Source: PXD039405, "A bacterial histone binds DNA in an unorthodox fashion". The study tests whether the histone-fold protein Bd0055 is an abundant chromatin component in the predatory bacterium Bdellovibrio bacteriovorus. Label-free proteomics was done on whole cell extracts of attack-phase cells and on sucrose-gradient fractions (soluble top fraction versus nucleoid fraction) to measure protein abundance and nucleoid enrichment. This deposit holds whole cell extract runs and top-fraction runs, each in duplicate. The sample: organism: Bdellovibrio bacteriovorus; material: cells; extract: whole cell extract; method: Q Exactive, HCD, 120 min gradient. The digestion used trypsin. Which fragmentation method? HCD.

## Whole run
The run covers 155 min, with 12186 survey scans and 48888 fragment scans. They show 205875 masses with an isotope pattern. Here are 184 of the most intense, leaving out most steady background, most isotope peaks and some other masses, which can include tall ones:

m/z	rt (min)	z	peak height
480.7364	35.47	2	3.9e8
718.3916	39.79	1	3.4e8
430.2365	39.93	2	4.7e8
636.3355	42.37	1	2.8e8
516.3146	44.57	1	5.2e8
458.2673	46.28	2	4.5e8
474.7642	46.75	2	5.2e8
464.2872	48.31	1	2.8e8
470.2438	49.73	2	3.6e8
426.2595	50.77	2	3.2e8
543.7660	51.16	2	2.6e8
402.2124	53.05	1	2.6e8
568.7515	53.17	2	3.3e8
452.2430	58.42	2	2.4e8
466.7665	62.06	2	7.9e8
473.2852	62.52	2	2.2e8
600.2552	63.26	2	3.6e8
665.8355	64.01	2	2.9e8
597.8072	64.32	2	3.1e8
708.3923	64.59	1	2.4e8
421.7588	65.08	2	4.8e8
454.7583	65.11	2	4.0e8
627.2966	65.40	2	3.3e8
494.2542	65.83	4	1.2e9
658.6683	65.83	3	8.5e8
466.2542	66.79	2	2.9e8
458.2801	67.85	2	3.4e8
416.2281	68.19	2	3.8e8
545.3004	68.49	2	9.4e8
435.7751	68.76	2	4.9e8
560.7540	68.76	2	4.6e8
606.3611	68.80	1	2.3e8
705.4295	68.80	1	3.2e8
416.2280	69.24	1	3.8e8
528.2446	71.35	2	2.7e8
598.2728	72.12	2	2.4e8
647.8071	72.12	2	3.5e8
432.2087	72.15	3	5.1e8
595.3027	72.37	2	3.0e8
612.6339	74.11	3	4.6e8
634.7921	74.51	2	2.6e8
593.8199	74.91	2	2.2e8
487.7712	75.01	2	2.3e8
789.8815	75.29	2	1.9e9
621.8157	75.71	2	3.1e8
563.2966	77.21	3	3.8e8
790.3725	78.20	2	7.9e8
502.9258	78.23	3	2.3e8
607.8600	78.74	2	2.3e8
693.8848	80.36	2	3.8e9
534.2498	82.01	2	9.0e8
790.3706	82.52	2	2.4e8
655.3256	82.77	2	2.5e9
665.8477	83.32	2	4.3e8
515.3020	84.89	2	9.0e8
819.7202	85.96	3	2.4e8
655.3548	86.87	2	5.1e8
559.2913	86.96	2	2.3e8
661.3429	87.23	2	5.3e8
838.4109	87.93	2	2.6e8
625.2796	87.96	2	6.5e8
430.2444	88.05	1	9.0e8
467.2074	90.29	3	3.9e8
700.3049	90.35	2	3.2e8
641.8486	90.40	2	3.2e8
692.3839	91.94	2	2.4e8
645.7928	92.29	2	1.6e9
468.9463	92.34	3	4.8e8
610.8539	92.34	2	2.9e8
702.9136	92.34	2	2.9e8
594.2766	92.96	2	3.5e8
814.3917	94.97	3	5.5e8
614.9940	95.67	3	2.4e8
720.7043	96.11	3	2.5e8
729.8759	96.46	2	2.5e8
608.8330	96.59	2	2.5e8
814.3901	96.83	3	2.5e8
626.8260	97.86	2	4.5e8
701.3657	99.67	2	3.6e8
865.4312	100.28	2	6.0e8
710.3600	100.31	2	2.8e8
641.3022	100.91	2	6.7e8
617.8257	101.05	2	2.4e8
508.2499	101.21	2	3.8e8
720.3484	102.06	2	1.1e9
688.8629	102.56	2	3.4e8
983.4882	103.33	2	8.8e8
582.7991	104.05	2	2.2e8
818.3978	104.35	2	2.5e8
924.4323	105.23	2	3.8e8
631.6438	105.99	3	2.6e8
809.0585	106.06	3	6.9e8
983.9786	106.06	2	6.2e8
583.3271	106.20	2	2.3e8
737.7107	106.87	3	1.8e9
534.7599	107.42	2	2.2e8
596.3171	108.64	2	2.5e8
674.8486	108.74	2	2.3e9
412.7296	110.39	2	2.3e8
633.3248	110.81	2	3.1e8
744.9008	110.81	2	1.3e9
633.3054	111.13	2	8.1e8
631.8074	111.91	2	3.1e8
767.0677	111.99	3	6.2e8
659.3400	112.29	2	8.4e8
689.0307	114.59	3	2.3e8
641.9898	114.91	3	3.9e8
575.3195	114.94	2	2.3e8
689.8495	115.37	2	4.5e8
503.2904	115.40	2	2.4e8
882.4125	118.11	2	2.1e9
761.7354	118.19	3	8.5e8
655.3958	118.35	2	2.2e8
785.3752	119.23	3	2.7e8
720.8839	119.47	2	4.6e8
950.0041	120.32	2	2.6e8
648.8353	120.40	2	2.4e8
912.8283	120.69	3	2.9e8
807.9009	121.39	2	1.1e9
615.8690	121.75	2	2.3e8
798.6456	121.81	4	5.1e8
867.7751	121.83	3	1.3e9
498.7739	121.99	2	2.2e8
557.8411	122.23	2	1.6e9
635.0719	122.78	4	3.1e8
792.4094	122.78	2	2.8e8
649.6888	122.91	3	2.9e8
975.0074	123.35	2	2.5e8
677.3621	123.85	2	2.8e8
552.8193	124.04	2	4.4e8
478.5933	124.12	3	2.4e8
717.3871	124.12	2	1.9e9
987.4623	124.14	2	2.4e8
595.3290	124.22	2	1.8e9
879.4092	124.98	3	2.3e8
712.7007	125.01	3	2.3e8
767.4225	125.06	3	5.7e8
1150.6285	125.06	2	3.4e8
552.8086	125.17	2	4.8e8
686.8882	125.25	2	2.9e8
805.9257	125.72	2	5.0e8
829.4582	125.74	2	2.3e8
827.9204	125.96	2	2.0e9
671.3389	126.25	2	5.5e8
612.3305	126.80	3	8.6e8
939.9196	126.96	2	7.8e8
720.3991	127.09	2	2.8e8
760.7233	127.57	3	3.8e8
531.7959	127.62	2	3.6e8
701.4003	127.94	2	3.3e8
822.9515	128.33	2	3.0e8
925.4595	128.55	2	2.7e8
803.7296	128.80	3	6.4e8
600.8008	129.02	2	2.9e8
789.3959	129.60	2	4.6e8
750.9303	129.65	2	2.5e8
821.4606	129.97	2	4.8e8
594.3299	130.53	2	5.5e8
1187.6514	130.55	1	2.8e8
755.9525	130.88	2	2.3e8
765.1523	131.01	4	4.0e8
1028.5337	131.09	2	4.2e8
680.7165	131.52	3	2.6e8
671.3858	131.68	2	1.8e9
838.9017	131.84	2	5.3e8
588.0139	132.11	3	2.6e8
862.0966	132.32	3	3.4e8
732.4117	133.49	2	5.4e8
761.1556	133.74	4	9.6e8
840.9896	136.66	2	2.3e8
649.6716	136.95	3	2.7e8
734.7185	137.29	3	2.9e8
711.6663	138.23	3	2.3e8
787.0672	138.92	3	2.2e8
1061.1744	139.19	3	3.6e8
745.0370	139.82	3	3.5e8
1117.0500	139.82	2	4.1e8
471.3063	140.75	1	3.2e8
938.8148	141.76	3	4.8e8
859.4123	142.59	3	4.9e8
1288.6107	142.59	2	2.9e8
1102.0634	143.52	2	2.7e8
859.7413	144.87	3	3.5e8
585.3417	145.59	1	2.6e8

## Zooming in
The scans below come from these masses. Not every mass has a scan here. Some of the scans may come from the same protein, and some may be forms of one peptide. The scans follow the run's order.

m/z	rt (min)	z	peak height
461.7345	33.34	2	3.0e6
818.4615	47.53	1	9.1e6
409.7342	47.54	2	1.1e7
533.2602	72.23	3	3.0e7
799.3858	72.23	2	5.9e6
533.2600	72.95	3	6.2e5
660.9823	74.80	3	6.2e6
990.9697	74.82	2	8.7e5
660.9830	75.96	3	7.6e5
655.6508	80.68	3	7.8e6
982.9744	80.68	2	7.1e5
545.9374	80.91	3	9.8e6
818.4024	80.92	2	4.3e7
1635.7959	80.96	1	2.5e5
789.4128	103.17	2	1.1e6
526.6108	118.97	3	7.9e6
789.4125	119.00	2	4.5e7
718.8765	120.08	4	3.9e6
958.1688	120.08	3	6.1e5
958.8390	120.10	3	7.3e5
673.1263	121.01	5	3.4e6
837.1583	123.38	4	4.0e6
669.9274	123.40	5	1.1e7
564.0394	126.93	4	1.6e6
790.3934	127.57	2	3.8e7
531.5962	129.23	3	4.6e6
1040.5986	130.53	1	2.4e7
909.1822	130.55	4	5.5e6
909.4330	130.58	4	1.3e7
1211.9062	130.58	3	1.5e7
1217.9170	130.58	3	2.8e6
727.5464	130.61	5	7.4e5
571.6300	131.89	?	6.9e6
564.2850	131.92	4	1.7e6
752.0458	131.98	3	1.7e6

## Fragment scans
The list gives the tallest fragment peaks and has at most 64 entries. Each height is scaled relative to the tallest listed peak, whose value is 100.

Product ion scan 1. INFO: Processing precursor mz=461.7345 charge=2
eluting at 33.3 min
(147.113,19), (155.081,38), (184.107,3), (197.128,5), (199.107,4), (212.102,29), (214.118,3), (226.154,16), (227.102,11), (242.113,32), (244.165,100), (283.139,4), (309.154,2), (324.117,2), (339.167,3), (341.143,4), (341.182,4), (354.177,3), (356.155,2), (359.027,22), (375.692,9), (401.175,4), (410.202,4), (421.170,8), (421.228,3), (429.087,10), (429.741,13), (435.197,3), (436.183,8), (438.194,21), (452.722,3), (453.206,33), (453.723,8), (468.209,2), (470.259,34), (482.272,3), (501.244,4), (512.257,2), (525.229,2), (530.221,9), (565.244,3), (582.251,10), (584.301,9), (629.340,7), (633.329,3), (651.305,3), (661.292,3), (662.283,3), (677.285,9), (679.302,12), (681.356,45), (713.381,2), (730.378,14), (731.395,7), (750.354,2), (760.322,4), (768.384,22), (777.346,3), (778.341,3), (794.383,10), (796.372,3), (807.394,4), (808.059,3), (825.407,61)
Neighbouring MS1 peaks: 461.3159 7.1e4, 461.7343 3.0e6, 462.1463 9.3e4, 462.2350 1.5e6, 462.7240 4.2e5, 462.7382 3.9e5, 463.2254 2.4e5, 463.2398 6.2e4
Ion assignments: 147.113: y1 +K; 244.165: y2 +P; 470.259: y4 +PE; 584.301: y5 +N; 681.356: y6 +P; 341.182: y6++; 768.384: y7 +S; 825.407: y8 +G; 155.081: b2 +PG; 242.113: b3 +S; 339.167: b4 +P; 453.206: b5 +N; 679.302: b7 +PE; 226.154: y2-H2O; 375.692: y7-H2O++; 807.394: y8-H2O; 435.197: b5-H2O; 436.183: b5-NH3; 661.292: b7-H2O; 214.118: a3; 651.305: a7; 184.107: internal PN-CO; 199.107: internal PE-CO; 212.102: internal PN; 227.102: internal PE; 309.154: internal PNP; 341.143: internal NPE; 356.155: internal GSPN; 438.194: internal PNPE
Match: PGSPNPEPK - high
Source protein: Methyl-accepting chemotaxis protein (Bd3092, Q6MIQ9)

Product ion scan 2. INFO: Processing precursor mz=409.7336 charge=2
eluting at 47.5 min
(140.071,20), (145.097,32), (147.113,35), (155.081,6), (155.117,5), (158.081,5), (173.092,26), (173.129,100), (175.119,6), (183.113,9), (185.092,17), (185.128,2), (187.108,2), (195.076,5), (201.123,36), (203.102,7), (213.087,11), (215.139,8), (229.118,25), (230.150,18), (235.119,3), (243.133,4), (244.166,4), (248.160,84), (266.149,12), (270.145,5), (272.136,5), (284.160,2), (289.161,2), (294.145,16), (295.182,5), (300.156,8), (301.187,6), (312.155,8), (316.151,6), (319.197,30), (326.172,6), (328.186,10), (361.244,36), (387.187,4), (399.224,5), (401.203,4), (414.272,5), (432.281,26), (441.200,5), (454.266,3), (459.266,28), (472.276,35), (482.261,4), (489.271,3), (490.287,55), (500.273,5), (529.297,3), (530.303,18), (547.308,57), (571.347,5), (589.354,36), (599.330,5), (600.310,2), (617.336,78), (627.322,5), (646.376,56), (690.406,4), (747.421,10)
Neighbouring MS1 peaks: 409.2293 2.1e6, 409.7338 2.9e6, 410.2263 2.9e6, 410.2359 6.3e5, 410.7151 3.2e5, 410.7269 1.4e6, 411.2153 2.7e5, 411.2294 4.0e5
Ion assignments: 147.113: y1 +K; 248.160: y2 +T; 319.197: y3 +A; 432.281: y4 +I; 547.308: y5 +D; 646.376: y6 +V; 747.421: y7 +T; 173.092: b2 +AT; 387.187: b4 +VD; 500.273: b5 +I; 230.150: y2-H2O; 301.187: y3-H2O; 414.272: y4-H2O; 529.297: y5-H2O; 155.081: b2-H2O; 482.261: b5-H2O; 145.097: a2; 244.166: a3; 472.276: a5; 300.156: internal DIA; 316.151: internal TVD; 328.186: internal VDI; 399.224: internal VDIA; 401.203: internal DIAT
Match: ATVDIATK - high
Source protein: Methyl-accepting chemotaxis protein (Bd3092, Q6MIQ9)

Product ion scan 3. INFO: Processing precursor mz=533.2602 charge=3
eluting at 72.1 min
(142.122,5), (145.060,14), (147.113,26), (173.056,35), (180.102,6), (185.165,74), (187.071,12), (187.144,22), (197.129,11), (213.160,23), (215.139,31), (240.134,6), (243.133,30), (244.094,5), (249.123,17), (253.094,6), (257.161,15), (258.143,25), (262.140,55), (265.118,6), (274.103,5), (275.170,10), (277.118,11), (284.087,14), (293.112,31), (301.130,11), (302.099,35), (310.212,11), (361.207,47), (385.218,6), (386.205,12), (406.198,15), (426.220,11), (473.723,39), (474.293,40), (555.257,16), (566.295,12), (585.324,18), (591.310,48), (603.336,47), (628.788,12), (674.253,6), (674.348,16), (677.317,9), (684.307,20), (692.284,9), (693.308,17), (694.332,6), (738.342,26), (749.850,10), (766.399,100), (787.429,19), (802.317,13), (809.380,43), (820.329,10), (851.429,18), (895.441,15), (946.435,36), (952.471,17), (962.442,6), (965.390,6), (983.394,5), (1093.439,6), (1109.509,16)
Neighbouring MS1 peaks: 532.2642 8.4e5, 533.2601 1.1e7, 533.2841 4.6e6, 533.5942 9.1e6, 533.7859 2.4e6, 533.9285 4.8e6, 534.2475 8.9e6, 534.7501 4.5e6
Ion assignments: 147.113: y1 +K; 275.170: y2 +Q; 566.295: y4 +YQ; 809.380: y6 +DQ; 946.435: y7 +H; 473.723: y7++; 1109.509: y8 +Y; 555.257: y8++; 628.788: y9++ +F; 693.308: y10++ +E; 749.850: y11++ +L; 213.160: b2 +VL; 257.161: y2-H2O; 258.143: y2-NH3; 385.218: y3-H2O; 386.205: y3-NH3; 677.317: y5-NH3; 684.307: y10-H2O++; 185.165: a2
Match: VLEFYHDQYQQK - high
Source protein: Methyl-accepting chemotaxis protein (Bd3092, Q6MIQ9)
Probably mixed in: LTLM(+15.99)SESLR [z=2] - 215.139: b2; 591.310: y5; 738.342: y6; 851.429: y7; 952.471: y8

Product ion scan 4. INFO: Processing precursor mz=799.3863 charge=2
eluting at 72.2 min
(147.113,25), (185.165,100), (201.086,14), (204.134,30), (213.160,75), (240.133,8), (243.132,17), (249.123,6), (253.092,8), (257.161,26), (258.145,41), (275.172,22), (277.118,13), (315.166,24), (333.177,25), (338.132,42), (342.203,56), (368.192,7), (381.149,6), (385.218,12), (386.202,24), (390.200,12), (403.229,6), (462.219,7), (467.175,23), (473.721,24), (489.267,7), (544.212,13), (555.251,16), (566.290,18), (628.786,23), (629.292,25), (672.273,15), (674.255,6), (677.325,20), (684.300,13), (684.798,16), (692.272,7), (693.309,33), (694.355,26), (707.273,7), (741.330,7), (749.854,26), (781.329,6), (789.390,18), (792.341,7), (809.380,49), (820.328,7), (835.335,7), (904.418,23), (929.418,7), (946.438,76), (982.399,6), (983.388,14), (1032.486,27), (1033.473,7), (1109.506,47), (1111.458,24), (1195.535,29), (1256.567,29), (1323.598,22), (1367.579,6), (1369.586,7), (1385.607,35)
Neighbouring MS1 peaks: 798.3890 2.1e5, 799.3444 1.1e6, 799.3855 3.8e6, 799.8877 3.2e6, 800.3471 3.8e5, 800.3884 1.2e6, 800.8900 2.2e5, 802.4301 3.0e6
Same neutral mass as scan 3, in a different charge state and at about the same time. Recurring here: that scan's y6, y7, y7++, y8, y8++, y9++, y10++ and y11++.
Ion assignments: 147.113: y1 +K; 275.172: y2 +Q; 403.229: y3 +Q; 566.290: y4 +Y; 694.355: y5 +Q; 809.380: y6 +D; 946.438: y7 +H; 473.721: y7++; 1109.506: y8 +Y; 555.251: y8++; 1256.567: y9 +F; 628.786: y9++; 1385.607: y10 +E; 693.309: y10++; 749.854: y11++ +L; 213.160: b2 +VL; 342.203: b3 +E; 489.267: b4 +F; 789.390: b6 +YH; 904.418: b7 +D; 1032.486: b8 +Q; 1195.535: b9 +Y; 1323.598: b10 +Q; 257.161: y2-H2O; 258.145: y2-NH3; 385.218: y3-H2O; 386.202: y3-NH3; 677.325: y5-NH3; 792.341: y6-NH3; 929.418: y7-NH3; 1367.579: y10-H2O; 684.300: y10-H2O++; 684.798: y10-NH3++; 741.330: y11-NH3++; 185.165: a2; 243.132: internal LE; 249.123: internal EF-CO; 253.092: internal HD; 277.118: internal EF; 381.149: internal HDQ; 390.200: internal LEF; 544.212: internal YHDQ; 629.292: y9++ 13C
Match: VLEFYHDQYQQK - high
Source protein: Methyl-accepting chemotaxis protein (Bd3092, Q6MIQ9)

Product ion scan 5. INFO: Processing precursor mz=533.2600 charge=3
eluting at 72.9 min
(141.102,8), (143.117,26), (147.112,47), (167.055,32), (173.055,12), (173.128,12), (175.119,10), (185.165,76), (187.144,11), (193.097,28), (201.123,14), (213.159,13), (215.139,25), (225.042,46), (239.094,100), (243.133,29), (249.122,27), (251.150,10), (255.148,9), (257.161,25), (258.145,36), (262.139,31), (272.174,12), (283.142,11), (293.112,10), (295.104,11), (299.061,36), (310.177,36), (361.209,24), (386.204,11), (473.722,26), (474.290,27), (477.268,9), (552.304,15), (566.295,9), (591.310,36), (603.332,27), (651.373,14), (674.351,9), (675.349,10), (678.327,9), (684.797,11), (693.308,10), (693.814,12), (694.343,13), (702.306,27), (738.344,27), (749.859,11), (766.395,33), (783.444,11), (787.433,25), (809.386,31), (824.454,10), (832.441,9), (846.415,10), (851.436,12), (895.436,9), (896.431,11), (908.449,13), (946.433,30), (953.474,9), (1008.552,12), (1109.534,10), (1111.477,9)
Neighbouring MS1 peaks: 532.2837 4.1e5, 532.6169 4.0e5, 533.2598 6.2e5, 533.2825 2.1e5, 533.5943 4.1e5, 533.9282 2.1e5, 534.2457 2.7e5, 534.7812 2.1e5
Same neutral mass as scan 4, at another charge. Recurring here: that scan's y1, y4, y5, y6, y7, y7++, y10++ and y11++.
Ion assignments: 147.112: y1 +K; 566.295: y4 +YQQ; 694.343: y5 +Q; 809.386: y6 +D; 946.433: y7 +H; 473.722: y7++; 693.308: y10++ +EFY; 749.859: y11++ +L; 213.159: b2 +VL; 257.161: y2-H2O; 258.145: y2-NH3; 386.204: y3-NH3; 684.797: y10-NH3++; 185.165: a2; 693.814: y10++ 13C
Match: VLEFYHDQYQQK - high
Source protein: Methyl-accepting chemotaxis protein (Bd3092, Q6MIQ9)

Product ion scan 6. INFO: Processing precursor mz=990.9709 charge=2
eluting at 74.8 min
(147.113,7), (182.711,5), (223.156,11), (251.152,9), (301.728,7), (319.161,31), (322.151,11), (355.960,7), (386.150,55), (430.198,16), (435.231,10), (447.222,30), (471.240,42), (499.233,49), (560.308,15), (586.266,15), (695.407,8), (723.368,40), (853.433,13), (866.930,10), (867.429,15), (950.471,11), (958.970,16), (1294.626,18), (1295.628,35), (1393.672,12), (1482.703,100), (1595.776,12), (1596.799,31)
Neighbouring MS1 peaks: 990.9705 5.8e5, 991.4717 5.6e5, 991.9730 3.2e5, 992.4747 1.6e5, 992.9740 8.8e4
Ion assignments: 147.113: y1 +K; 319.161: y3 +GD; 447.222: y4 +Q; 560.308: y5 +L; 723.368: y6 +Y; 1294.626: y13; 1482.703: y15 +ST; 866.930: y17++ +HI; 386.150: b3 +M(+15.99)TH; 499.233: b4 +I; 586.266: b5 +S; 430.198: y4-NH3; 322.151: b3-CH4SO; 471.240: a4; 958.970: precursor-CH4SO++; 223.156: internal HI-CO; 251.152: internal HI; 867.429: y17++ 13C
Match: M(+15.99)THISTGGGASLEYLQGDK - high
Source protein: Phosphoglycerate kinase (pgk, P62410)

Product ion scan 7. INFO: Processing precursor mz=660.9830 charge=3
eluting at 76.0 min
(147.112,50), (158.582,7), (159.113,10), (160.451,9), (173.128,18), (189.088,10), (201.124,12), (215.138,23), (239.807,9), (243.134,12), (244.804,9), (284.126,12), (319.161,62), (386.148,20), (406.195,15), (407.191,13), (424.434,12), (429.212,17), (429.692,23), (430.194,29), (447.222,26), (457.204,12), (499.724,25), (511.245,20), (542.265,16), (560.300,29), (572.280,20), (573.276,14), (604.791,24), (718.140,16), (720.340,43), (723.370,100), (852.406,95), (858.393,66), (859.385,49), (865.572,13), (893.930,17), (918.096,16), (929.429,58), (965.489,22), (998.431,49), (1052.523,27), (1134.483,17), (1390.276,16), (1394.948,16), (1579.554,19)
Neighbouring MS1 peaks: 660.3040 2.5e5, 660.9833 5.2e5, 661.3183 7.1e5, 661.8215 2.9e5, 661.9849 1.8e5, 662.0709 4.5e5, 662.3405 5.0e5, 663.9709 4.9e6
The same neutral mass as scan 6, at another charge. The peaks in common include that scan's b3, y1, y3, y4, y5 and y6.
Ion assignments: 147.112: y1 +K; 319.161: y3 +GD; 447.222: y4 +Q; 560.300: y5 +L; 723.370: y6 +Y; 852.406: y7 +E; 965.489: y8 +L; 1052.523: y9 +S; 386.148: b3 +M(+15.99)TH; 858.393: b9; 429.692: b9++; 929.429: b10 +A; 429.212: y4-H2O; 430.194: y4-NH3; 998.431: b11-H2O; 499.724: b11-H2O++; 173.128: internal IS-CO; 189.088: internal ST; 201.124: internal IS; 215.138: internal LE-CO; 243.134: internal LE; 406.195: internal LEY
Match: M(+15.99)THISTGGGASLEYLQGDK - high
Source protein: Phosphoglycerate kinase (pgk, P62410)

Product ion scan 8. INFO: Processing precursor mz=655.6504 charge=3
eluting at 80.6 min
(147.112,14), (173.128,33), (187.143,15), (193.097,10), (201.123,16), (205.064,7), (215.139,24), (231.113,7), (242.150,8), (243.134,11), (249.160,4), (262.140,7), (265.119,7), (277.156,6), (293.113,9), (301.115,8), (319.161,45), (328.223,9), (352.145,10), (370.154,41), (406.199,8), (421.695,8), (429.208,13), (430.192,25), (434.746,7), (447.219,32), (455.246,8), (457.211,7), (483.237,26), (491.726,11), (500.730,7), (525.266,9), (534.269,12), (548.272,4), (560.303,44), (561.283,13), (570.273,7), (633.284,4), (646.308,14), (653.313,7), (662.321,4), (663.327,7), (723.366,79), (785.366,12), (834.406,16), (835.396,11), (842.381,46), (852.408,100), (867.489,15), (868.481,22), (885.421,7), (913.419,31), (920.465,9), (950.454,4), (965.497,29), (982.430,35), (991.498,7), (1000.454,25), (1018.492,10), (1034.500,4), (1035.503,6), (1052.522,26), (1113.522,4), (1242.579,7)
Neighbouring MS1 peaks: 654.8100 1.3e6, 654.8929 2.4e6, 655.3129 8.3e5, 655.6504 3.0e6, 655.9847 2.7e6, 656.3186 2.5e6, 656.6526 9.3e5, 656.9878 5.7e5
Relative to scan 7, the neutral mass is about 16.00 Da lighter. Shared peaks include that scan's y1, y3, y4, y5, y6, y7, y8 and y9. Moved by the same mass, divided by the ion's charge: scan 7's b3 to 370.154, b9 to 842.381, b9++ to 421.695, b10 to 913.419.
Ion assignments: 147.112: y1 +K; 262.140: y2 +D; 319.161: y3 +G; 447.219: y4 +Q; 560.303: y5 +L; 723.366: y6 +Y; 852.408: y7 +E; 965.497: y8 +L; 1052.522: y9 +S; 370.154: b3 +MTH; 483.237: b4 +I; 570.273: b5 +S; 785.366: b8 +TGG; 842.381: b9 +G; 421.695: b9++; 913.419: b10 +A; 457.211: b10++; 1000.454: b11 +S; 500.730: b11++; 1242.579: b13 +LE; 429.208: y4-H2O; 430.192: y4-NH3; 834.406: y7-H2O; 1035.503: y9-NH3; 352.145: b3-H2O; 653.313: b6-H2O; 982.430: b11-H2O; 491.726: b11-H2O++; 548.272: b12-H2O++; 455.246: a4; 885.421: a10; 173.128: internal IS-CO; 201.123: internal IS; 215.139: internal LE-CO; 242.150: internal LQ; 243.134: internal LE; 249.160: internal YL-CO; 265.119: internal EY-CO; 277.156: internal YL; 293.113: internal EY; 301.115: internal QGD; 406.199: internal LEY
Match: MTHISTGGGASLEYLQGDK - high
Source protein: Phosphoglycerate kinase (pgk, P62410)

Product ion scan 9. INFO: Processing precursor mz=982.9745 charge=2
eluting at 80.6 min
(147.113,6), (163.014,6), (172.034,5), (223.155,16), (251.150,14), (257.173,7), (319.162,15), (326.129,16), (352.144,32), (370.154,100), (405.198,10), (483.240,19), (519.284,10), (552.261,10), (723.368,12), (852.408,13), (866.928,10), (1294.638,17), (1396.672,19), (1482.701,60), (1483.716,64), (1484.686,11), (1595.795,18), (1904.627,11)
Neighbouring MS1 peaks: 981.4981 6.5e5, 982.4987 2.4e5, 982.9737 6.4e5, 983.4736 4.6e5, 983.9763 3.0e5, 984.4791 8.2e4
Same neutral mass as scan 8, at another charge and at about the same time. Recurring here: that scan's b3, b4, y1, y3, y6 and y7.
Ion assignments: 147.113: y1 +K; 319.162: y3 +GD; 723.368: y6 +YLQ; 852.408: y7 +E; 1294.638: y13; 1482.701: y15 +ST; 1595.795: y16 +I; 866.928: y17++ +H; 370.154: b3 +MTH; 483.240: b4 +I; 352.144: b3-H2O; 552.261: b5-H2O; 223.155: internal HI-CO; 251.150: internal HI; 519.284: internal LEYL; 1483.716: y15 13C
Match: MTHISTGGGASLEYLQGDK - fairly high
Source protein: Phosphoglycerate kinase (pgk, P62410)

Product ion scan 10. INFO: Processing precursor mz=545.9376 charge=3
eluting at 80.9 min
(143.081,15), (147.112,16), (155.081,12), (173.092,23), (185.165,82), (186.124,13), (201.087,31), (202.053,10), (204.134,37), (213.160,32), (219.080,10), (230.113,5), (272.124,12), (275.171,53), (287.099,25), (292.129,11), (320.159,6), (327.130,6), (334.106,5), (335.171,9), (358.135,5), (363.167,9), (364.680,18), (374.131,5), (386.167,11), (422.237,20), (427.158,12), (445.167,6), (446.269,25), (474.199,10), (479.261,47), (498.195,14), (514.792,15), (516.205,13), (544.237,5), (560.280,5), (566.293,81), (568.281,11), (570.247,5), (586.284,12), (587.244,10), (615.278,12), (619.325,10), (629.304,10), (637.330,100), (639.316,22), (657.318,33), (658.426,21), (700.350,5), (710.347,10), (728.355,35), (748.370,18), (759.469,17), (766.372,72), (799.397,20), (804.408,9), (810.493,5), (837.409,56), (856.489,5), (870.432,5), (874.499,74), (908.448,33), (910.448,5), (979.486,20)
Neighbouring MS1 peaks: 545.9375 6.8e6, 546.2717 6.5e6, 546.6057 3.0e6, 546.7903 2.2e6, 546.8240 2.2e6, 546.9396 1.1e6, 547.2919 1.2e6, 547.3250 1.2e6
Ion assignments: 147.112: y1 +K; 204.134: y2 +G; 275.171: y3 +A; 422.237: y4 +F; 479.261: y5 +G; 566.293: y6 +S; 637.330: y7 +A; 766.372: y8 +E; 837.409: y9 +A; 908.448: y10 +A; 979.486: y11 +A; 213.160: b2 +IV; 586.284: b7; 657.318: b8 +A; 728.355: b9 +A; 799.397: b10 +A; 870.432: b11 +A; 186.124: y2-H2O; 619.325: y7-H2O; 560.280: y13-H2O++; 639.316: b8-H2O; 710.347: b9-H2O; 185.165: a2; 143.081: internal AA; 173.092: internal AE-CO; 201.087: internal AE; 230.113: internal SAA; 272.124: internal AAE; 287.099: internal GGGD; 292.129: internal SGF; 363.167: internal ASGF
Match: IVGGGDSAAAAEASGFAGK - high
Source protein: Phosphoglycerate kinase (pgk, P62410)

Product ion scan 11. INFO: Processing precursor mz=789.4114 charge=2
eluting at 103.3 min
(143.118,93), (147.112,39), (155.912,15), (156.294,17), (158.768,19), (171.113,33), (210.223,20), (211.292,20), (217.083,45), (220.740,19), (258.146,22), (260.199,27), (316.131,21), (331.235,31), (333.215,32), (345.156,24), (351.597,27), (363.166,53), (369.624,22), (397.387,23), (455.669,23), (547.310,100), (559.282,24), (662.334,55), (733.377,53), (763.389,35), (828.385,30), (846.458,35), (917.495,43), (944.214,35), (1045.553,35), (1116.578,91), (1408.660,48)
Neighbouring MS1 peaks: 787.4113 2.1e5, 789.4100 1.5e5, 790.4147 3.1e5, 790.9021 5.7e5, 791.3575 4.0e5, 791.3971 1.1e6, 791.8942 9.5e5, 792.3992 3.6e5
Ion assignments: 147.112: y1 +K; 260.199: y2 +I; 331.235: y3 +A; 547.310: y5 +SE; 662.334: y6 +D; 733.377: y7 +A; 846.458: y8 +I; 917.495: y9 +A; 1045.553: y10 +Q; 1116.578: y11 +A; 363.166: b4; 345.156: b4-H2O; 143.118: internal VA-CO; 171.113: internal VA; 217.083: internal SE
Match: GTFGVAQAIADSEAIK - high
Source protein: Phosphoglycerate kinase (pgk, P62410)

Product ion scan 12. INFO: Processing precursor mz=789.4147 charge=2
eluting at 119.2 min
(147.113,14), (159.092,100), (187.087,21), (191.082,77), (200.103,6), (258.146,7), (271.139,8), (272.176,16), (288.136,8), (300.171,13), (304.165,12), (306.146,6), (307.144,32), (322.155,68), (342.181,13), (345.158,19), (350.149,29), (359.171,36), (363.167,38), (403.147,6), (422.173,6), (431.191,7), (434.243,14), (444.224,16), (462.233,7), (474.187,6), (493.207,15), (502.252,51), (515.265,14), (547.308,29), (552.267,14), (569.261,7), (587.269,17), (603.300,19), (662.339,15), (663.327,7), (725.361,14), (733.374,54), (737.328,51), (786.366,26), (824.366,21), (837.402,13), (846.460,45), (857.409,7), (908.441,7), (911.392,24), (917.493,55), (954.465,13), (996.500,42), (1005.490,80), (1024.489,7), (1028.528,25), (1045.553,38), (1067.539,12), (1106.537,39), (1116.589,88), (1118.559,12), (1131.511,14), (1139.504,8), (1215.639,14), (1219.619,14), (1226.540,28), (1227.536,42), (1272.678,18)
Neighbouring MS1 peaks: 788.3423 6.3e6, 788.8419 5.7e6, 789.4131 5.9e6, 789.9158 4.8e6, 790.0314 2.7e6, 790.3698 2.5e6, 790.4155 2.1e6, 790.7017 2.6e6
The same precursor as scan 11, but 16 min later. Shared peaks include scan 11's y1, y5, y6, y7, y8, y9, y10 and y11.
Ion assignments: 147.113: y1 +K; 547.308: y5; 662.339: y6 +D; 733.374: y7 +A; 846.460: y8 +I; 917.493: y9 +A; 1045.553: y10 +Q; 1116.589: y11 +A; 1272.678: y13 +GV; 306.146: b3 +GTF; 363.167: b4 +G; 462.233: b5 +V; 1118.559: b12; 1028.528: y10-NH3; 288.136: b3-H2O; 345.158: b4-H2O; 444.224: b5-H2O; 515.265: b6-H2O; 434.243: a5; 271.139: internal AQA; 304.165: internal FGV; 403.147: internal ADSE
Match: GTFGVAQAIADSEAIK - high
Source protein: Phosphoglycerate kinase (pgk, P62410)
Probably mixed in: YWSDLSSPFADC(+57.02)K [z=2] - 307.144: y2; 350.149: b2; 422.173: y3; 493.207: y4; 737.328: y6; 824.366: y7; 911.392: y8; 1139.504: y10; 1226.540: y11

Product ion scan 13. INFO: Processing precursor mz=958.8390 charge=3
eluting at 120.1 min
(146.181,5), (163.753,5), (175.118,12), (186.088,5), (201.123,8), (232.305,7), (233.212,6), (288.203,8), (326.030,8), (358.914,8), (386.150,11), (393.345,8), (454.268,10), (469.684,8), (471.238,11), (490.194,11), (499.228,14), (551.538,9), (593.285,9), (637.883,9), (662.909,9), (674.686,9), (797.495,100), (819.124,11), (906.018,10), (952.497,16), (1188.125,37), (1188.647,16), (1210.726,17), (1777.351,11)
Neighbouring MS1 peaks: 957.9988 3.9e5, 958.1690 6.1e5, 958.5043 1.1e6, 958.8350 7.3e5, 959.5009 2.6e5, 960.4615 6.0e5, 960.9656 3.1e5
Ion assignments: 175.118: y1 +R; 288.203: y2 +L; 797.495: y7; 1210.726: y11; 386.150: b3 +M(+15.99)TH; 499.228: b4 +I; 471.238: a4; 952.497: precursor-NH3+++; 186.088: internal QG; 201.123: internal IS; 454.268: internal DKLP
Match: M(+15.99)THISTGGGASLEYLQGDKLPGLEILR via the M+2 peak - low
Source protein: Phosphoglycerate kinase (pgk, P62410), if the peptide is right

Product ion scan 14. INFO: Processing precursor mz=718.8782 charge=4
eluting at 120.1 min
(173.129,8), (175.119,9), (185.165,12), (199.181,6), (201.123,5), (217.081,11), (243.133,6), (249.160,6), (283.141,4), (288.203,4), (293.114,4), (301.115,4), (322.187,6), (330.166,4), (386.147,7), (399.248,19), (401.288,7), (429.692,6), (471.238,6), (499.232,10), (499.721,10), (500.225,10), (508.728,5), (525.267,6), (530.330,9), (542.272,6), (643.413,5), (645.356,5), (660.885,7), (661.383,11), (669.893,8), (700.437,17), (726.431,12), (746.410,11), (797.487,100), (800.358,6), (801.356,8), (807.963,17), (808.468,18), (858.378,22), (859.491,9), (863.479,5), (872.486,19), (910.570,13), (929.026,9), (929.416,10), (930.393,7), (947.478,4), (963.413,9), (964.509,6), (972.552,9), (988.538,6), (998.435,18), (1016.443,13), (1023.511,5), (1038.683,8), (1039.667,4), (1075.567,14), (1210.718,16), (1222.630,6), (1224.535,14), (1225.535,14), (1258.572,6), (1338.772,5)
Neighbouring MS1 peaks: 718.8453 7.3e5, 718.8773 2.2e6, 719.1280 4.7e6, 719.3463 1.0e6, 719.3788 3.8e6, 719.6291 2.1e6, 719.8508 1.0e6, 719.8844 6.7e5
Compared with scan 6, this peptide measures about 891.56 Da heavier. Recurring here: that scan's b3 and b4. Shifted by that mass: that scan's y3 to 1210.718 (y11 here), y4 to 1338.772 (y12 here).
Ion assignments: 175.119: y1 +R; 288.203: y2 +L; 401.288: y3 +I; 530.330: y4 +E; 643.413: y5 +L; 700.437: y6 +G; 797.487: y7 +P; 399.248: y7++; 910.570: y8 +L; 1210.718: y11 +GDK; 1338.772: y12 +Q; 669.893: y12++; 726.431: y13++ +L; 807.963: y14++ +Y; 872.486: y15++ +E; 929.026: y16++ +L; 972.552: y17++ +S; 386.147: b3 +M(+15.99)TH; 499.232: b4 +I; 801.356: b8; 858.378: b9 +G; 429.692: b9++; 929.416: b10 +A; 1016.443: b11 +S; 508.728: b11++; 1258.572: b13 +LE; 660.885: y12-H2O++; 661.383: y12-NH3++; 863.479: y15-H2O++; 998.435: b11-H2O; 499.721: b11-H2O++; 471.238: a4; 173.129: internal IS-CO; 201.123: internal IS; 243.133: internal LE; 293.114: internal EY; 301.115: internal QGD; 330.166: internal SLE; 500.225: b11-H2O++ 13C; 808.468: y14++ 13C
Match: M(+15.99)THISTGGGASLEYLQGDKLPGLEILR - high
Source protein: Phosphoglycerate kinase (pgk, P62410)

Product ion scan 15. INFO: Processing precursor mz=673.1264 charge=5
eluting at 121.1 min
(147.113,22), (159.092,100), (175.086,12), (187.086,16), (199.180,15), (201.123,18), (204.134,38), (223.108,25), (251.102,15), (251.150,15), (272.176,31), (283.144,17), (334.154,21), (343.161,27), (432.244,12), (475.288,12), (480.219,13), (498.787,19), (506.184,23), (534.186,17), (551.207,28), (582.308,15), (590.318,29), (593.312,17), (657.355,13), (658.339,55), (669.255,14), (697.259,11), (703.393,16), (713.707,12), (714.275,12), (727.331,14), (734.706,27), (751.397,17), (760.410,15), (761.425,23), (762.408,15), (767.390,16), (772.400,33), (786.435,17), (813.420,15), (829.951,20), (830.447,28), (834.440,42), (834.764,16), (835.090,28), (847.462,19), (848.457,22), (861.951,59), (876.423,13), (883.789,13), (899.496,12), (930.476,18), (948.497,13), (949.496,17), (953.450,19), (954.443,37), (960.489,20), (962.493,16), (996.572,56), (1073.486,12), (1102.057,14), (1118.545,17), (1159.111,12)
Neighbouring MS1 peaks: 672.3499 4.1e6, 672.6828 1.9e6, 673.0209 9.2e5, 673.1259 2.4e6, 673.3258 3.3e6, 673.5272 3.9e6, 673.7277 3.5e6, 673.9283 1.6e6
Ion assignments: 147.113: y1 +K; 204.134: y2 +G; 432.244: y4 +LD; 658.339: y6 +PE; 786.435: y7 +K; 996.572: y9 +PI; 498.787: y9++; 813.420: y14++; 861.951: y15++ +P; 930.476: y16++ +H; 734.706: y19+++ +NDL; 772.400: y20+++ +I; 251.102: b2 +YS; 551.207: b5 +GNE; 714.275: b6 +Y; 829.951: y15-CH4SO++; 534.186: b5-NH3; 223.108: a2; 251.150: internal LH; 334.154: internal FW; 343.161: internal IND; 480.219: internal NDLH; 727.331: internal PTMLM(+15.99)H; 159.092: imm W; 830.447: y15-CH4SO++ 13C
Match: YSGNEYFWINDLHPTMLM(+15.99)HPIKPELDGK - low / YSGNEYFWINDLHPTM(+15.99)LMHPIKPELDGK - low
Source protein: Methyl-accepting chemotaxis protein (Bd3092, Q6MIQ9)

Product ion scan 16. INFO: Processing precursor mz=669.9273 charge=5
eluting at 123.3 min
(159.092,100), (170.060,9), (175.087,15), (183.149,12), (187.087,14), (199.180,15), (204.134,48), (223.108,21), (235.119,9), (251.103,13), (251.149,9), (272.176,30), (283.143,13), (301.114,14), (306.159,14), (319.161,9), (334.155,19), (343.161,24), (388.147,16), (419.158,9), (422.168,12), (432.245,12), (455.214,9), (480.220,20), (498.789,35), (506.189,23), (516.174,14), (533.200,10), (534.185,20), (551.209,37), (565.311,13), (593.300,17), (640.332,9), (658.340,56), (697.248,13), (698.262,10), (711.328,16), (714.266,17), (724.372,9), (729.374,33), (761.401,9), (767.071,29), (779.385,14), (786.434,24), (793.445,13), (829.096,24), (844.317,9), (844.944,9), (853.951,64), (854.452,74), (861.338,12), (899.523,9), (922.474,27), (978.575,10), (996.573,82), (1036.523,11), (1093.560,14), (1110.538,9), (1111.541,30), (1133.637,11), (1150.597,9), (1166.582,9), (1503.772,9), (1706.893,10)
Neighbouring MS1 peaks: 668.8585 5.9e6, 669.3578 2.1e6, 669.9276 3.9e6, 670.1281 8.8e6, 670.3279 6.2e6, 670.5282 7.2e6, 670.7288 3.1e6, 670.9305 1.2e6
Ion assignments: 204.134: y2 +GK; 319.161: y3 +D; 432.245: y4 +L; 658.340: y6 +PE; 786.434: y7 +K; 899.523: y8 +I; 996.573: y9 +P; 498.789: y9++; 1133.637: y10 +H; 1706.893: y15; 853.951: y15++; 922.474: y16++ +H; 1093.560: y19++ +NDL; 729.374: y19+++; 767.071: y20+++ +I; 829.096: y21+++ +W; 251.103: b2 +YS; 422.168: b4 +GN; 551.209: b5 +E; 714.266: b6 +Y; 861.338: b7 +F; 640.332: y6-H2O; 844.944: y15-H2O++; 533.200: b5-H2O; 534.185: b5-NH3; 697.248: b6-NH3; 844.317: b7-NH3; 223.108: a2; 235.119: internal HP; 251.149: internal LH; 301.114: internal GNE; 306.159: internal FW-CO; 334.155: internal FW; 343.161: internal IND; 388.147: internal SGNE; 455.214: internal PELD; 480.220: internal NDLH; 711.328: internal PTMLMH; 159.092: imm W; 854.452: y15++ 13C
Match: YSGNEYFWINDLHPTMLMHPIKPELDGK - high
Source protein: Methyl-accepting chemotaxis protein (Bd3092, Q6MIQ9)

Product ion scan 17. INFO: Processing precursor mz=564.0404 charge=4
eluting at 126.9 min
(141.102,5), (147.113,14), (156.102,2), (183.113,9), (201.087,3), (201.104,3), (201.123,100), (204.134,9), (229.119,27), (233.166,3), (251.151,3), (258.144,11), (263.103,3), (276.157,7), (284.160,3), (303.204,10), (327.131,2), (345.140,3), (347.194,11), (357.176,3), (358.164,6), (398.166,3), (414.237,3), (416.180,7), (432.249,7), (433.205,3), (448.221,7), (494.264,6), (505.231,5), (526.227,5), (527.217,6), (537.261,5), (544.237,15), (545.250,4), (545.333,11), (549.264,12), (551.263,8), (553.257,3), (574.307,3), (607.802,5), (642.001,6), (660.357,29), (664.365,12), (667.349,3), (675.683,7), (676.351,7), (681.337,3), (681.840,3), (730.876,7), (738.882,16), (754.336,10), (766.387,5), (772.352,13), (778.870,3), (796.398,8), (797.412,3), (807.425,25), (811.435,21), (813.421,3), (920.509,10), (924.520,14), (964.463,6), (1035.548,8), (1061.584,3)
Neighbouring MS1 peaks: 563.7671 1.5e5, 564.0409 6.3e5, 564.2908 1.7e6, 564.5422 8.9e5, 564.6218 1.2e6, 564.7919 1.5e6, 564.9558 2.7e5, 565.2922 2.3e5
Ion assignments: 147.113: y1 +K; 276.157: y2 +E; 347.194: y3 +A; 494.264: y4 +F; 664.365: y6 +VA; 811.435: y7 +F; 924.520: y8 +L; 1061.584: y9 +H; 738.882: y13++; 796.398: y14++ +D; 642.001: y17+++ +GFK; 675.683: y18+++ +T; 229.119: b2 +DL; 258.144: y2-H2O; 681.840: y12-NH3++; 201.123: a2; 201.087: internal AE; 251.151: internal HL; 327.131: internal DPN; 448.221: internal GFKD
Match: DLTGFKDPNGFHLFVAFAEK - high
Source protein: Methyl-accepting chemotaxis protein (Bd3092, Q6MIQ9)

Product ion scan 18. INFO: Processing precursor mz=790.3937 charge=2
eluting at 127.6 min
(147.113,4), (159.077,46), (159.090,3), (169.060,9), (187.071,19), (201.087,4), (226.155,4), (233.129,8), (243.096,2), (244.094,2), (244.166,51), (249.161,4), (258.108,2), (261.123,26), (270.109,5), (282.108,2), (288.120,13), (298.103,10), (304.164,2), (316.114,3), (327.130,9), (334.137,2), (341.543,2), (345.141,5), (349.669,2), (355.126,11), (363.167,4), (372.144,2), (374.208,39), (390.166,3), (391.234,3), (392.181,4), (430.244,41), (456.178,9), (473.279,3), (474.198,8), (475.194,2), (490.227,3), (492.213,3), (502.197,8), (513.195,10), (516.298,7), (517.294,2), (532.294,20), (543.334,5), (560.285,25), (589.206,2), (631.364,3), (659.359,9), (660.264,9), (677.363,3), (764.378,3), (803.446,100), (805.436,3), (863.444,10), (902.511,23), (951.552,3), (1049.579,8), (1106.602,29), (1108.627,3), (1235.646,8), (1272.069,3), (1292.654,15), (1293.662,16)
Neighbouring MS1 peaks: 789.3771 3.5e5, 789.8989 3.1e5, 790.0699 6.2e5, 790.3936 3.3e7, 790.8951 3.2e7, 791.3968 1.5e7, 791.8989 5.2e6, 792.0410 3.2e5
Ion assignments: 147.113: y1 +K; 244.166: y2 +P; 430.244: y3 +W; 543.334: y4 +L; 803.446: y6 +PY; 902.511: y7 +V; 1049.579: y8 +F; 1106.602: y9 +G; 1235.646: y10 +E; 1292.654: y11 +G; 159.077: b2 +SA; 288.120: b3 +E; 345.141: b4 +G; 226.155: y2-H2O; 270.109: b3-H2O; 327.130: b4-H2O; 456.178: b5-H2O; 513.195: b6-H2O; 660.264: b7-H2O; 169.060: internal EG-H2O; 187.071: internal EG; 201.087: internal AE; 233.129: internal PY-CO; 244.094: internal GEG; 258.108: internal AEG; 261.123: internal PY; 298.103: internal EGE-H2O; 304.164: internal GFV; 316.114: internal EGE; 334.137: internal EGF; 374.208: internal PYL; 473.279: internal VPYL; 560.285: internal PYLW; 159.090: imm W; 1293.662: y11 13C
Match: SAEGEGFVPYLWPK - high
Source protein: Methyl-accepting chemotaxis protein (Bd3092, Q6MIQ9)

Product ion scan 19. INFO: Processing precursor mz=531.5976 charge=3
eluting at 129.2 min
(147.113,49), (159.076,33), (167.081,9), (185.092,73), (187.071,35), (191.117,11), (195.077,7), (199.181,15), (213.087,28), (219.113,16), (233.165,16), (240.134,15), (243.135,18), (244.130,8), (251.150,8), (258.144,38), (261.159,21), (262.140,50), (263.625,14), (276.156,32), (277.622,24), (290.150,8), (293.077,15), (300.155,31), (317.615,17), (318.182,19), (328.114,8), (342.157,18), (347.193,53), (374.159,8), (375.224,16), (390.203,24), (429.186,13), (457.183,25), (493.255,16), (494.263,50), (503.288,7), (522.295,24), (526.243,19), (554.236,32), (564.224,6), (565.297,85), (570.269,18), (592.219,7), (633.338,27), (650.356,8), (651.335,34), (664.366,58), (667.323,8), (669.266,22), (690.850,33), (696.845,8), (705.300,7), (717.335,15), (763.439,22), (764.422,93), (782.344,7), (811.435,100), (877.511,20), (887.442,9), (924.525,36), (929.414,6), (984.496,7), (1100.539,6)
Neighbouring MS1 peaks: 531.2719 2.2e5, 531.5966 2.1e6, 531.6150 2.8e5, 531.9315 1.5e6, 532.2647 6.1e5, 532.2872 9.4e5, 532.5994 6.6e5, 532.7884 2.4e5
Relative to scan 17, the neutral mass is about 660.36 Da lighter. Shared peaks include that scan's y1, y2, y3, y4, y6, y7 and y8.
Ion assignments: 147.113: y1 +K; 276.156: y2 +E; 347.193: y3 +A; 494.263: y4 +F; 565.297: y5 +A; 664.366: y6 +V; 811.435: y7 +F; 924.525: y8 +L; 633.338: y11++ +GFH; 690.850: y12++ +N(+0.98); 493.255: y13+++ +P; 213.087: b2 +DP; 328.114: b3 +N(+0.98); 669.266: b6 +GFH; 782.344: b7 +L; 929.414: b8 +F; 258.144: y2-H2O; 195.077: b2-H2O; 185.092: a2; 191.117: internal AF-CO; 219.113: internal AF; 233.165: internal LF-CO; 251.150: internal HL; 261.159: internal LF; 290.150: internal AFA; 318.182: internal FVA; 342.157: internal GFH; 457.183: internal N(+0.98)GFH; 554.236: internal PN(+0.98)GFH; 667.323: internal PN(+0.98)GFHL
Match: DPN(+0.98)GFHLFVAFAEK - high
Source protein: Methyl-accepting chemotaxis protein (Bd3092, Q6MIQ9)

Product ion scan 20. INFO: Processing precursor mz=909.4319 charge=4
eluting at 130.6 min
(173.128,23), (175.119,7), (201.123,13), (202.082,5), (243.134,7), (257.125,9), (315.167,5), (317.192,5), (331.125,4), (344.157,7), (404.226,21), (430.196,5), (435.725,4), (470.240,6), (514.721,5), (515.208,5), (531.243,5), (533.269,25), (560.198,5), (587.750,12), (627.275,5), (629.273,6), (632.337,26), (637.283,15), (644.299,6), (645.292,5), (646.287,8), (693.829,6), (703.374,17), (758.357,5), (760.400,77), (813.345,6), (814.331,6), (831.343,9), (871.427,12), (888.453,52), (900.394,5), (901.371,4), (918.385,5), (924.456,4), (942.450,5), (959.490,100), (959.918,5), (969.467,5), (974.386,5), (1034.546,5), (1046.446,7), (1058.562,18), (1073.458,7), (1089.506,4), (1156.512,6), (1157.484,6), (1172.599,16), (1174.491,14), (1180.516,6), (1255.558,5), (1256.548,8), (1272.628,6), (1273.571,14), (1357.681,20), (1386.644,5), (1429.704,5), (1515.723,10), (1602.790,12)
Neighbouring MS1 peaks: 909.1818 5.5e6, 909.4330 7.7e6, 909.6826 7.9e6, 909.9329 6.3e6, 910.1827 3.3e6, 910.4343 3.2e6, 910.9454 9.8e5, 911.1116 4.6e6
Ion assignments: 175.119: y1 +R; 317.192: y3 +AA; 404.226: y4 +S; 533.269: y5 +E; 632.337: y6 +V; 703.374: y7 +A; 760.400: y8 +G; 888.453: y9 +Q; 959.490: y10 +A; 1058.562: y11 +V; 1172.599: y12 +N; 1357.681: y14 +GQ; 1515.723: y16 +SA; 1602.790: y17 +S; 201.123: b2 +TV; 315.167: b3 +N; 430.196: b4 +D; 531.243: b5 +T; 645.292: b6 +N; 831.343: b8 +DA; 918.385: b9 +S; 1046.446: b10 +Q; 1174.491: b11 +Q; 1273.571: b12 +V; 1386.644: b13 +L; 871.427: y9-NH3; 435.725: y9-H2O++; 942.450: y10-NH3; 627.275: b6-H2O; 813.345: b8-H2O; 814.331: b8-NH3; 901.371: b9-NH3; 1157.484: b11-NH3; 1255.558: b12-H2O; 1256.548: b12-NH3; 173.128: a2; 202.082: internal SN; 243.134: internal LE; 257.125: internal QQ; 331.125: internal NDT; 344.157: internal SQQ
Match: TVNDTNDASQQVLEASNMLSSAGQNVAQGAVESAAR via the M+1 peak - fairly high
Source protein: Methyl-accepting chemotaxis protein (Bd3092, Q6MIQ9)

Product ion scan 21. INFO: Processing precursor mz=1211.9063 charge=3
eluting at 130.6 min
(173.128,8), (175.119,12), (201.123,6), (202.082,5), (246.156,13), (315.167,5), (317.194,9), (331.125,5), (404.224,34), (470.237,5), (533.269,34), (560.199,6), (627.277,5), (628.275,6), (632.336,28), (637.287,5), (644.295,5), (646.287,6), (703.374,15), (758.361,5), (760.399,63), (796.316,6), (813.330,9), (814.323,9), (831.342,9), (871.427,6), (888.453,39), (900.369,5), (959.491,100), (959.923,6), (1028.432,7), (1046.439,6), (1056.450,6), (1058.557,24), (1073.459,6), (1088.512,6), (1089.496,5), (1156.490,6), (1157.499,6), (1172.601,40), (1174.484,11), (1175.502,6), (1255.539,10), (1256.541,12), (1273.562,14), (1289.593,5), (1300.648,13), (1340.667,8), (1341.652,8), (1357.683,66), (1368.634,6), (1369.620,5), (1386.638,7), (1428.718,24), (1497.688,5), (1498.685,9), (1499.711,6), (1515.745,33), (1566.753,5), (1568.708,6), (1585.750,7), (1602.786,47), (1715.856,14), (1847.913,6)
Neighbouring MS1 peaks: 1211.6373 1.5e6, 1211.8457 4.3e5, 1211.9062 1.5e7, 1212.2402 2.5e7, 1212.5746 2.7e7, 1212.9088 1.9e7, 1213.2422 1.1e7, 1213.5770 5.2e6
Ion assignments: 175.119: y1 +R; 246.156: y2 +A; 317.194: y3 +A; 404.224: y4 +S; 533.269: y5 +E; 632.336: y6 +V; 703.374: y7 +A; 760.399: y8 +G; 888.453: y9 +Q; 959.491: y10 +A; 1058.557: y11 +V; 1172.601: y12 +N; 1300.648: y13 +Q; 1357.683: y14 +G; 1428.718: y15 +A; 1515.745: y16 +S; 1602.786: y17 +S; 1715.856: y18 +L; 201.123: b2 +TV; 315.167: b3 +N; 831.342: b8; 1046.439: b10 +SQ; 1174.484: b11 +Q; 1273.562: b12 +V; 1386.638: b13 +L; 871.427: y9-NH3; 1340.667: y14-NH3; 1585.750: y17-NH3; 627.277: b6-H2O; 813.330: b8-H2O; 814.323: b8-NH3; 900.369: b9-H2O; 1028.432: b10-H2O; 1156.490: b11-H2O; 1255.539: b12-H2O; 1256.541: b12-NH3; 1368.634: b13-H2O; 1369.620: b13-NH3; 1497.688: b14-H2O; 1498.685: b14-NH3; 1568.708: b15-H2O; 173.128: a2; 202.082: internal SN; 331.125: internal NDT; 1157.499: b11-H2O 13C
Match: TVNDTNDASQQVLEASNMLSSAGQNVAQGAVESAAR - high
Source protein: Methyl-accepting chemotaxis protein (Bd3092, Q6MIQ9)

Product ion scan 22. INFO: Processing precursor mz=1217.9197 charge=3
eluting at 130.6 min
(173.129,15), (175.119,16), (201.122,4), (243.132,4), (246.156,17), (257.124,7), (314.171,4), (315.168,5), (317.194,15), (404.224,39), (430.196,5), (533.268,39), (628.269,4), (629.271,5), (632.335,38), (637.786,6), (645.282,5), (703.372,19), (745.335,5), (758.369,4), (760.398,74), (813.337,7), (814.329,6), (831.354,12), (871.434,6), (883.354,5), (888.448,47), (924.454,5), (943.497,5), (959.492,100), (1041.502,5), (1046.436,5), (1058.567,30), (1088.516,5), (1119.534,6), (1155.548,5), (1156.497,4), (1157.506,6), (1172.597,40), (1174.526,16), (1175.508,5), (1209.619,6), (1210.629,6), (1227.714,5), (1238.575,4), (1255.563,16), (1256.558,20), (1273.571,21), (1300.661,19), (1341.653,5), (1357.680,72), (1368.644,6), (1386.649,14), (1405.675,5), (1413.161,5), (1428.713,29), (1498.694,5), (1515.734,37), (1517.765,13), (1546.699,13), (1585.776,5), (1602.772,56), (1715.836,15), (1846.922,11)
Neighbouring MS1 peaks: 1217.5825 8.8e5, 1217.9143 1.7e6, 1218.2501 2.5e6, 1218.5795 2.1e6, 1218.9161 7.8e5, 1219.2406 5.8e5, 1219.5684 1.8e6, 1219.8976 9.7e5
Ion assignments: 175.119: y1 +R; 246.156: y2 +A; 317.194: y3 +A; 404.224: y4 +S; 533.268: y5 +E; 632.335: y6 +V; 703.372: y7 +A; 760.398: y8 +G; 888.448: y9 +Q; 959.492: y10 +A; 1058.567: y11 +V; 1172.597: y12 +N; 1300.661: y13 +Q; 1357.680: y14 +G; 1428.713: y15 +A; 1515.734: y16 +S; 758.369: y16++; 1602.772: y17 +S; 1715.836: y18 +L; 201.122: b2 +TV; 315.168: b3 +N; 430.196: b4 +D; 645.282: b6 +TN; 831.354: b8 +DA; 1046.436: b10 +SQ; 1273.571: b12 +QV; 1386.649: b13 +L; 871.434: y9-NH3; 1585.776: y17-NH3; 813.337: b8-H2O; 814.329: b8-NH3; 1156.497: b11-H2O; 1255.563: b12-H2O; 1256.558: b12-NH3; 1368.644: b13-H2O; 173.129: a2; 243.132: internal LE; 257.124: internal QQ; 314.171: internal LEA; 1157.506: b11-H2O 13C
Match: TVNDTNDASQQVLEASNM(+15.99)LSSAGQNVAQGAVESAAR via the M+2 peak - medium / TVNDTNDASQQVLEASN(+0.98)M(+15.99)LSSAGQNVAQGAVESAAR via the M+1 peak - very low
Source protein: Methyl-accepting chemotaxis protein (Bd3092, Q6MIQ9)

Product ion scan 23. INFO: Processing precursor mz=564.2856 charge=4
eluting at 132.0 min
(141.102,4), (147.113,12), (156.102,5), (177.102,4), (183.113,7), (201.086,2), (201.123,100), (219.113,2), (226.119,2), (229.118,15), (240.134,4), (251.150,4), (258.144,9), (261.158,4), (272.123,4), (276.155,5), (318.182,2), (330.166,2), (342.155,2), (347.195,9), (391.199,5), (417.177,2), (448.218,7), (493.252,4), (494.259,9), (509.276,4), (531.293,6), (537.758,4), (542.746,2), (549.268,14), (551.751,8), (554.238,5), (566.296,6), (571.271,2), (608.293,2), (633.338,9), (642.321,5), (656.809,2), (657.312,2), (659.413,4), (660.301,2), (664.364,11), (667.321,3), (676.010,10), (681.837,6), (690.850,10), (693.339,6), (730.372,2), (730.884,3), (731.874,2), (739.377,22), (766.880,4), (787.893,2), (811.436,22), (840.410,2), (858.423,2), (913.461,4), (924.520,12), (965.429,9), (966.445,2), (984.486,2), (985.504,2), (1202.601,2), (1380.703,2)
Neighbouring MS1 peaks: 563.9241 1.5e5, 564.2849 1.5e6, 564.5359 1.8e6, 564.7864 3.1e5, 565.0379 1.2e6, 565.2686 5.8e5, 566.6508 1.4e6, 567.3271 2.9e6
Relative to scan 17, this peptide measures about 0.98 Da heavier. The peaks in common include scan 17's b2, y1, y2, y3, y4, y6, y7 and y8. Shifted by that mass, divided by the ion's charge: that scan's y13++ to 739.377, y17+++ to 642.321, y18+++ to 676.010.
Ion assignments: 147.113: y1 +K; 276.155: y2 +E; 347.195: y3 +A; 494.259: y4 +F; 664.364: y6 +VA; 811.436: y7 +F; 924.520: y8 +L; 531.293: y9++ +H; 633.338: y11++ +GF; 1380.703: y12 +N(+0.98); 690.850: y12++; 739.377: y13++ +P; 493.252: y13+++; 642.321: y17+++; 676.010: y18+++ +T; 229.118: b2 +DL; 330.166: b3 +T; 258.144: y2-H2O; 681.837: y12-H2O++; 730.372: y13-H2O++; 787.893: y14-H2O++; 656.809: b12-H2O++; 201.123: a2; 201.086: internal AE; 219.113: internal AF; 251.150: internal HL; 261.158: internal LF; 318.182: internal FVA; 342.155: internal GFH; 391.199: internal FKD; 417.177: internal PN(+0.98)GF; 448.218: internal GFKD; 554.238: internal PN(+0.98)GFH; 667.321: internal PN(+0.98)GFHL; 657.312: b12-H2O++ 13C
Match: DLTGFKDPN(+0.98)GFHLFVAFAEK - high
Source protein: Methyl-accepting chemotaxis protein (Bd3092, Q6MIQ9)

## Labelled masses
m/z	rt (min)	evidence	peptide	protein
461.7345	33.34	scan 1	PGSPNPEPK	Methyl-accepting chemotaxis protein (Q6MIQ9)
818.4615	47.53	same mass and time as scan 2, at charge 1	ATVDIATK	Methyl-accepting chemotaxis protein (Q6MIQ9)
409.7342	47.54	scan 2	ATVDIATK	Methyl-accepting chemotaxis protein (Q6MIQ9)
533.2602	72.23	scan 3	VLEFYHDQYQQK	Methyl-accepting chemotaxis protein (Q6MIQ9)
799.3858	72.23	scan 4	VLEFYHDQYQQK	Methyl-accepting chemotaxis protein (Q6MIQ9)
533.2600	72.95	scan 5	VLEFYHDQYQQK	Methyl-accepting chemotaxis protein (Q6MIQ9)
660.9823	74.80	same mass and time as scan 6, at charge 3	M(+15.99)THISTGGGASLEYLQGDK	pgk
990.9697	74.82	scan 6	M(+15.99)THISTGGGASLEYLQGDK	pgk
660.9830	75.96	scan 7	M(+15.99)THISTGGGASLEYLQGDK	pgk
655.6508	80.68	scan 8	MTHISTGGGASLEYLQGDK	pgk
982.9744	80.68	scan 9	MTHISTGGGASLEYLQGDK	pgk
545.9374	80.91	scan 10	IVGGGDSAAAAEASGFAGK	pgk
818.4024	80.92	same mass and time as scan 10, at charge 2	IVGGGDSAAAAEASGFAGK	pgk
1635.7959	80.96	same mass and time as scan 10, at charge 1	IVGGGDSAAAAEASGFAGK	pgk
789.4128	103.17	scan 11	GTFGVAQAIADSEAIK	pgk
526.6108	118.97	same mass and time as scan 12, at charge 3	GTFGVAQAIADSEAIK	pgk
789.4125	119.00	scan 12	GTFGVAQAIADSEAIK	pgk
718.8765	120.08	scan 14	M(+15.99)THISTGGGASLEYLQGDKLPGLEILR	pgk
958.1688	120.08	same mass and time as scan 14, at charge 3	M(+15.99)THISTGGGASLEYLQGDKLPGLEILR	pgk
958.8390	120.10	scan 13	M(+15.99)THISTGGGASLEYLQGDKLPGLEILR via the M+2 peak (uncertain)	pgk, if the peptide is right
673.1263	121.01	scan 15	YSGNEYFWINDLHPTMLM(+15.99)HPIKPELDGK (site uncertain)	Methyl-accepting chemotaxis protein (Q6MIQ9)
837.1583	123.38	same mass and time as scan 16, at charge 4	YSGNEYFWINDLHPTMLMHPIKPELDGK	Methyl-accepting chemotaxis protein (Q6MIQ9)
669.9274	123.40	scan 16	YSGNEYFWINDLHPTMLMHPIKPELDGK	Methyl-accepting chemotaxis protein (Q6MIQ9)
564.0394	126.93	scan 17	DLTGFKDPNGFHLFVAFAEK	Methyl-accepting chemotaxis protein (Q6MIQ9)
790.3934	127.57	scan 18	SAEGEGFVPYLWPK	Methyl-accepting chemotaxis protein (Q6MIQ9)
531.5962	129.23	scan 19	DPN(+0.98)GFHLFVAFAEK	Methyl-accepting chemotaxis protein (Q6MIQ9)
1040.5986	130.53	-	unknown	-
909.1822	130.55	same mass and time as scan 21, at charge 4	TVNDTNDASQQVLEASNMLSSAGQNVAQGAVESAAR	Methyl-accepting chemotaxis protein (Q6MIQ9)
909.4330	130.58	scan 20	TVNDTNDASQQVLEASNMLSSAGQNVAQGAVESAAR via the M+1 peak	Methyl-accepting chemotaxis protein (Q6MIQ9)
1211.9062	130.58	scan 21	TVNDTNDASQQVLEASNMLSSAGQNVAQGAVESAAR	Methyl-accepting chemotaxis protein (Q6MIQ9)
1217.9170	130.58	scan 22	TVNDTNDASQQVLEASNM(+15.99)LSSAGQNVAQGAVESAAR via the M+2 peak (uncertain)	Methyl-accepting chemotaxis protein (Q6MIQ9)
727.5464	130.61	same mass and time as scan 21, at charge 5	TVNDTNDASQQVLEASNMLSSAGQNVAQGAVESAAR	Methyl-accepting chemotaxis protein (Q6MIQ9)
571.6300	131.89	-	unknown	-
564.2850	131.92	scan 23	DLTGFKDPN(+0.98)GFHLFVAFAEK	Methyl-accepting chemotaxis protein (Q6MIQ9)
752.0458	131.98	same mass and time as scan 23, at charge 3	DLTGFKDPN(+0.98)GFHLFVAFAEK	Methyl-accepting chemotaxis protein (Q6MIQ9)

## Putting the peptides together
- Scans 1, 2, 3, 4, 5, 15, 16, 17, 18, 19, 20, 21, 22 and 23: 8 peptides of Methyl-accepting chemotaxis protein (Bd3092, Q6MIQ9). These scans cover residues 52-71, 91-138, 141-163 and 226-261 of its 484 residues.
- Scans 6, 7, 8, 9, 10, 11, 12 and 14: 4 peptides of Phosphoglycerate kinase (pgk, P62410). These scans cover residues 336-397 of its 401 residues. Scan 13 may belong here too.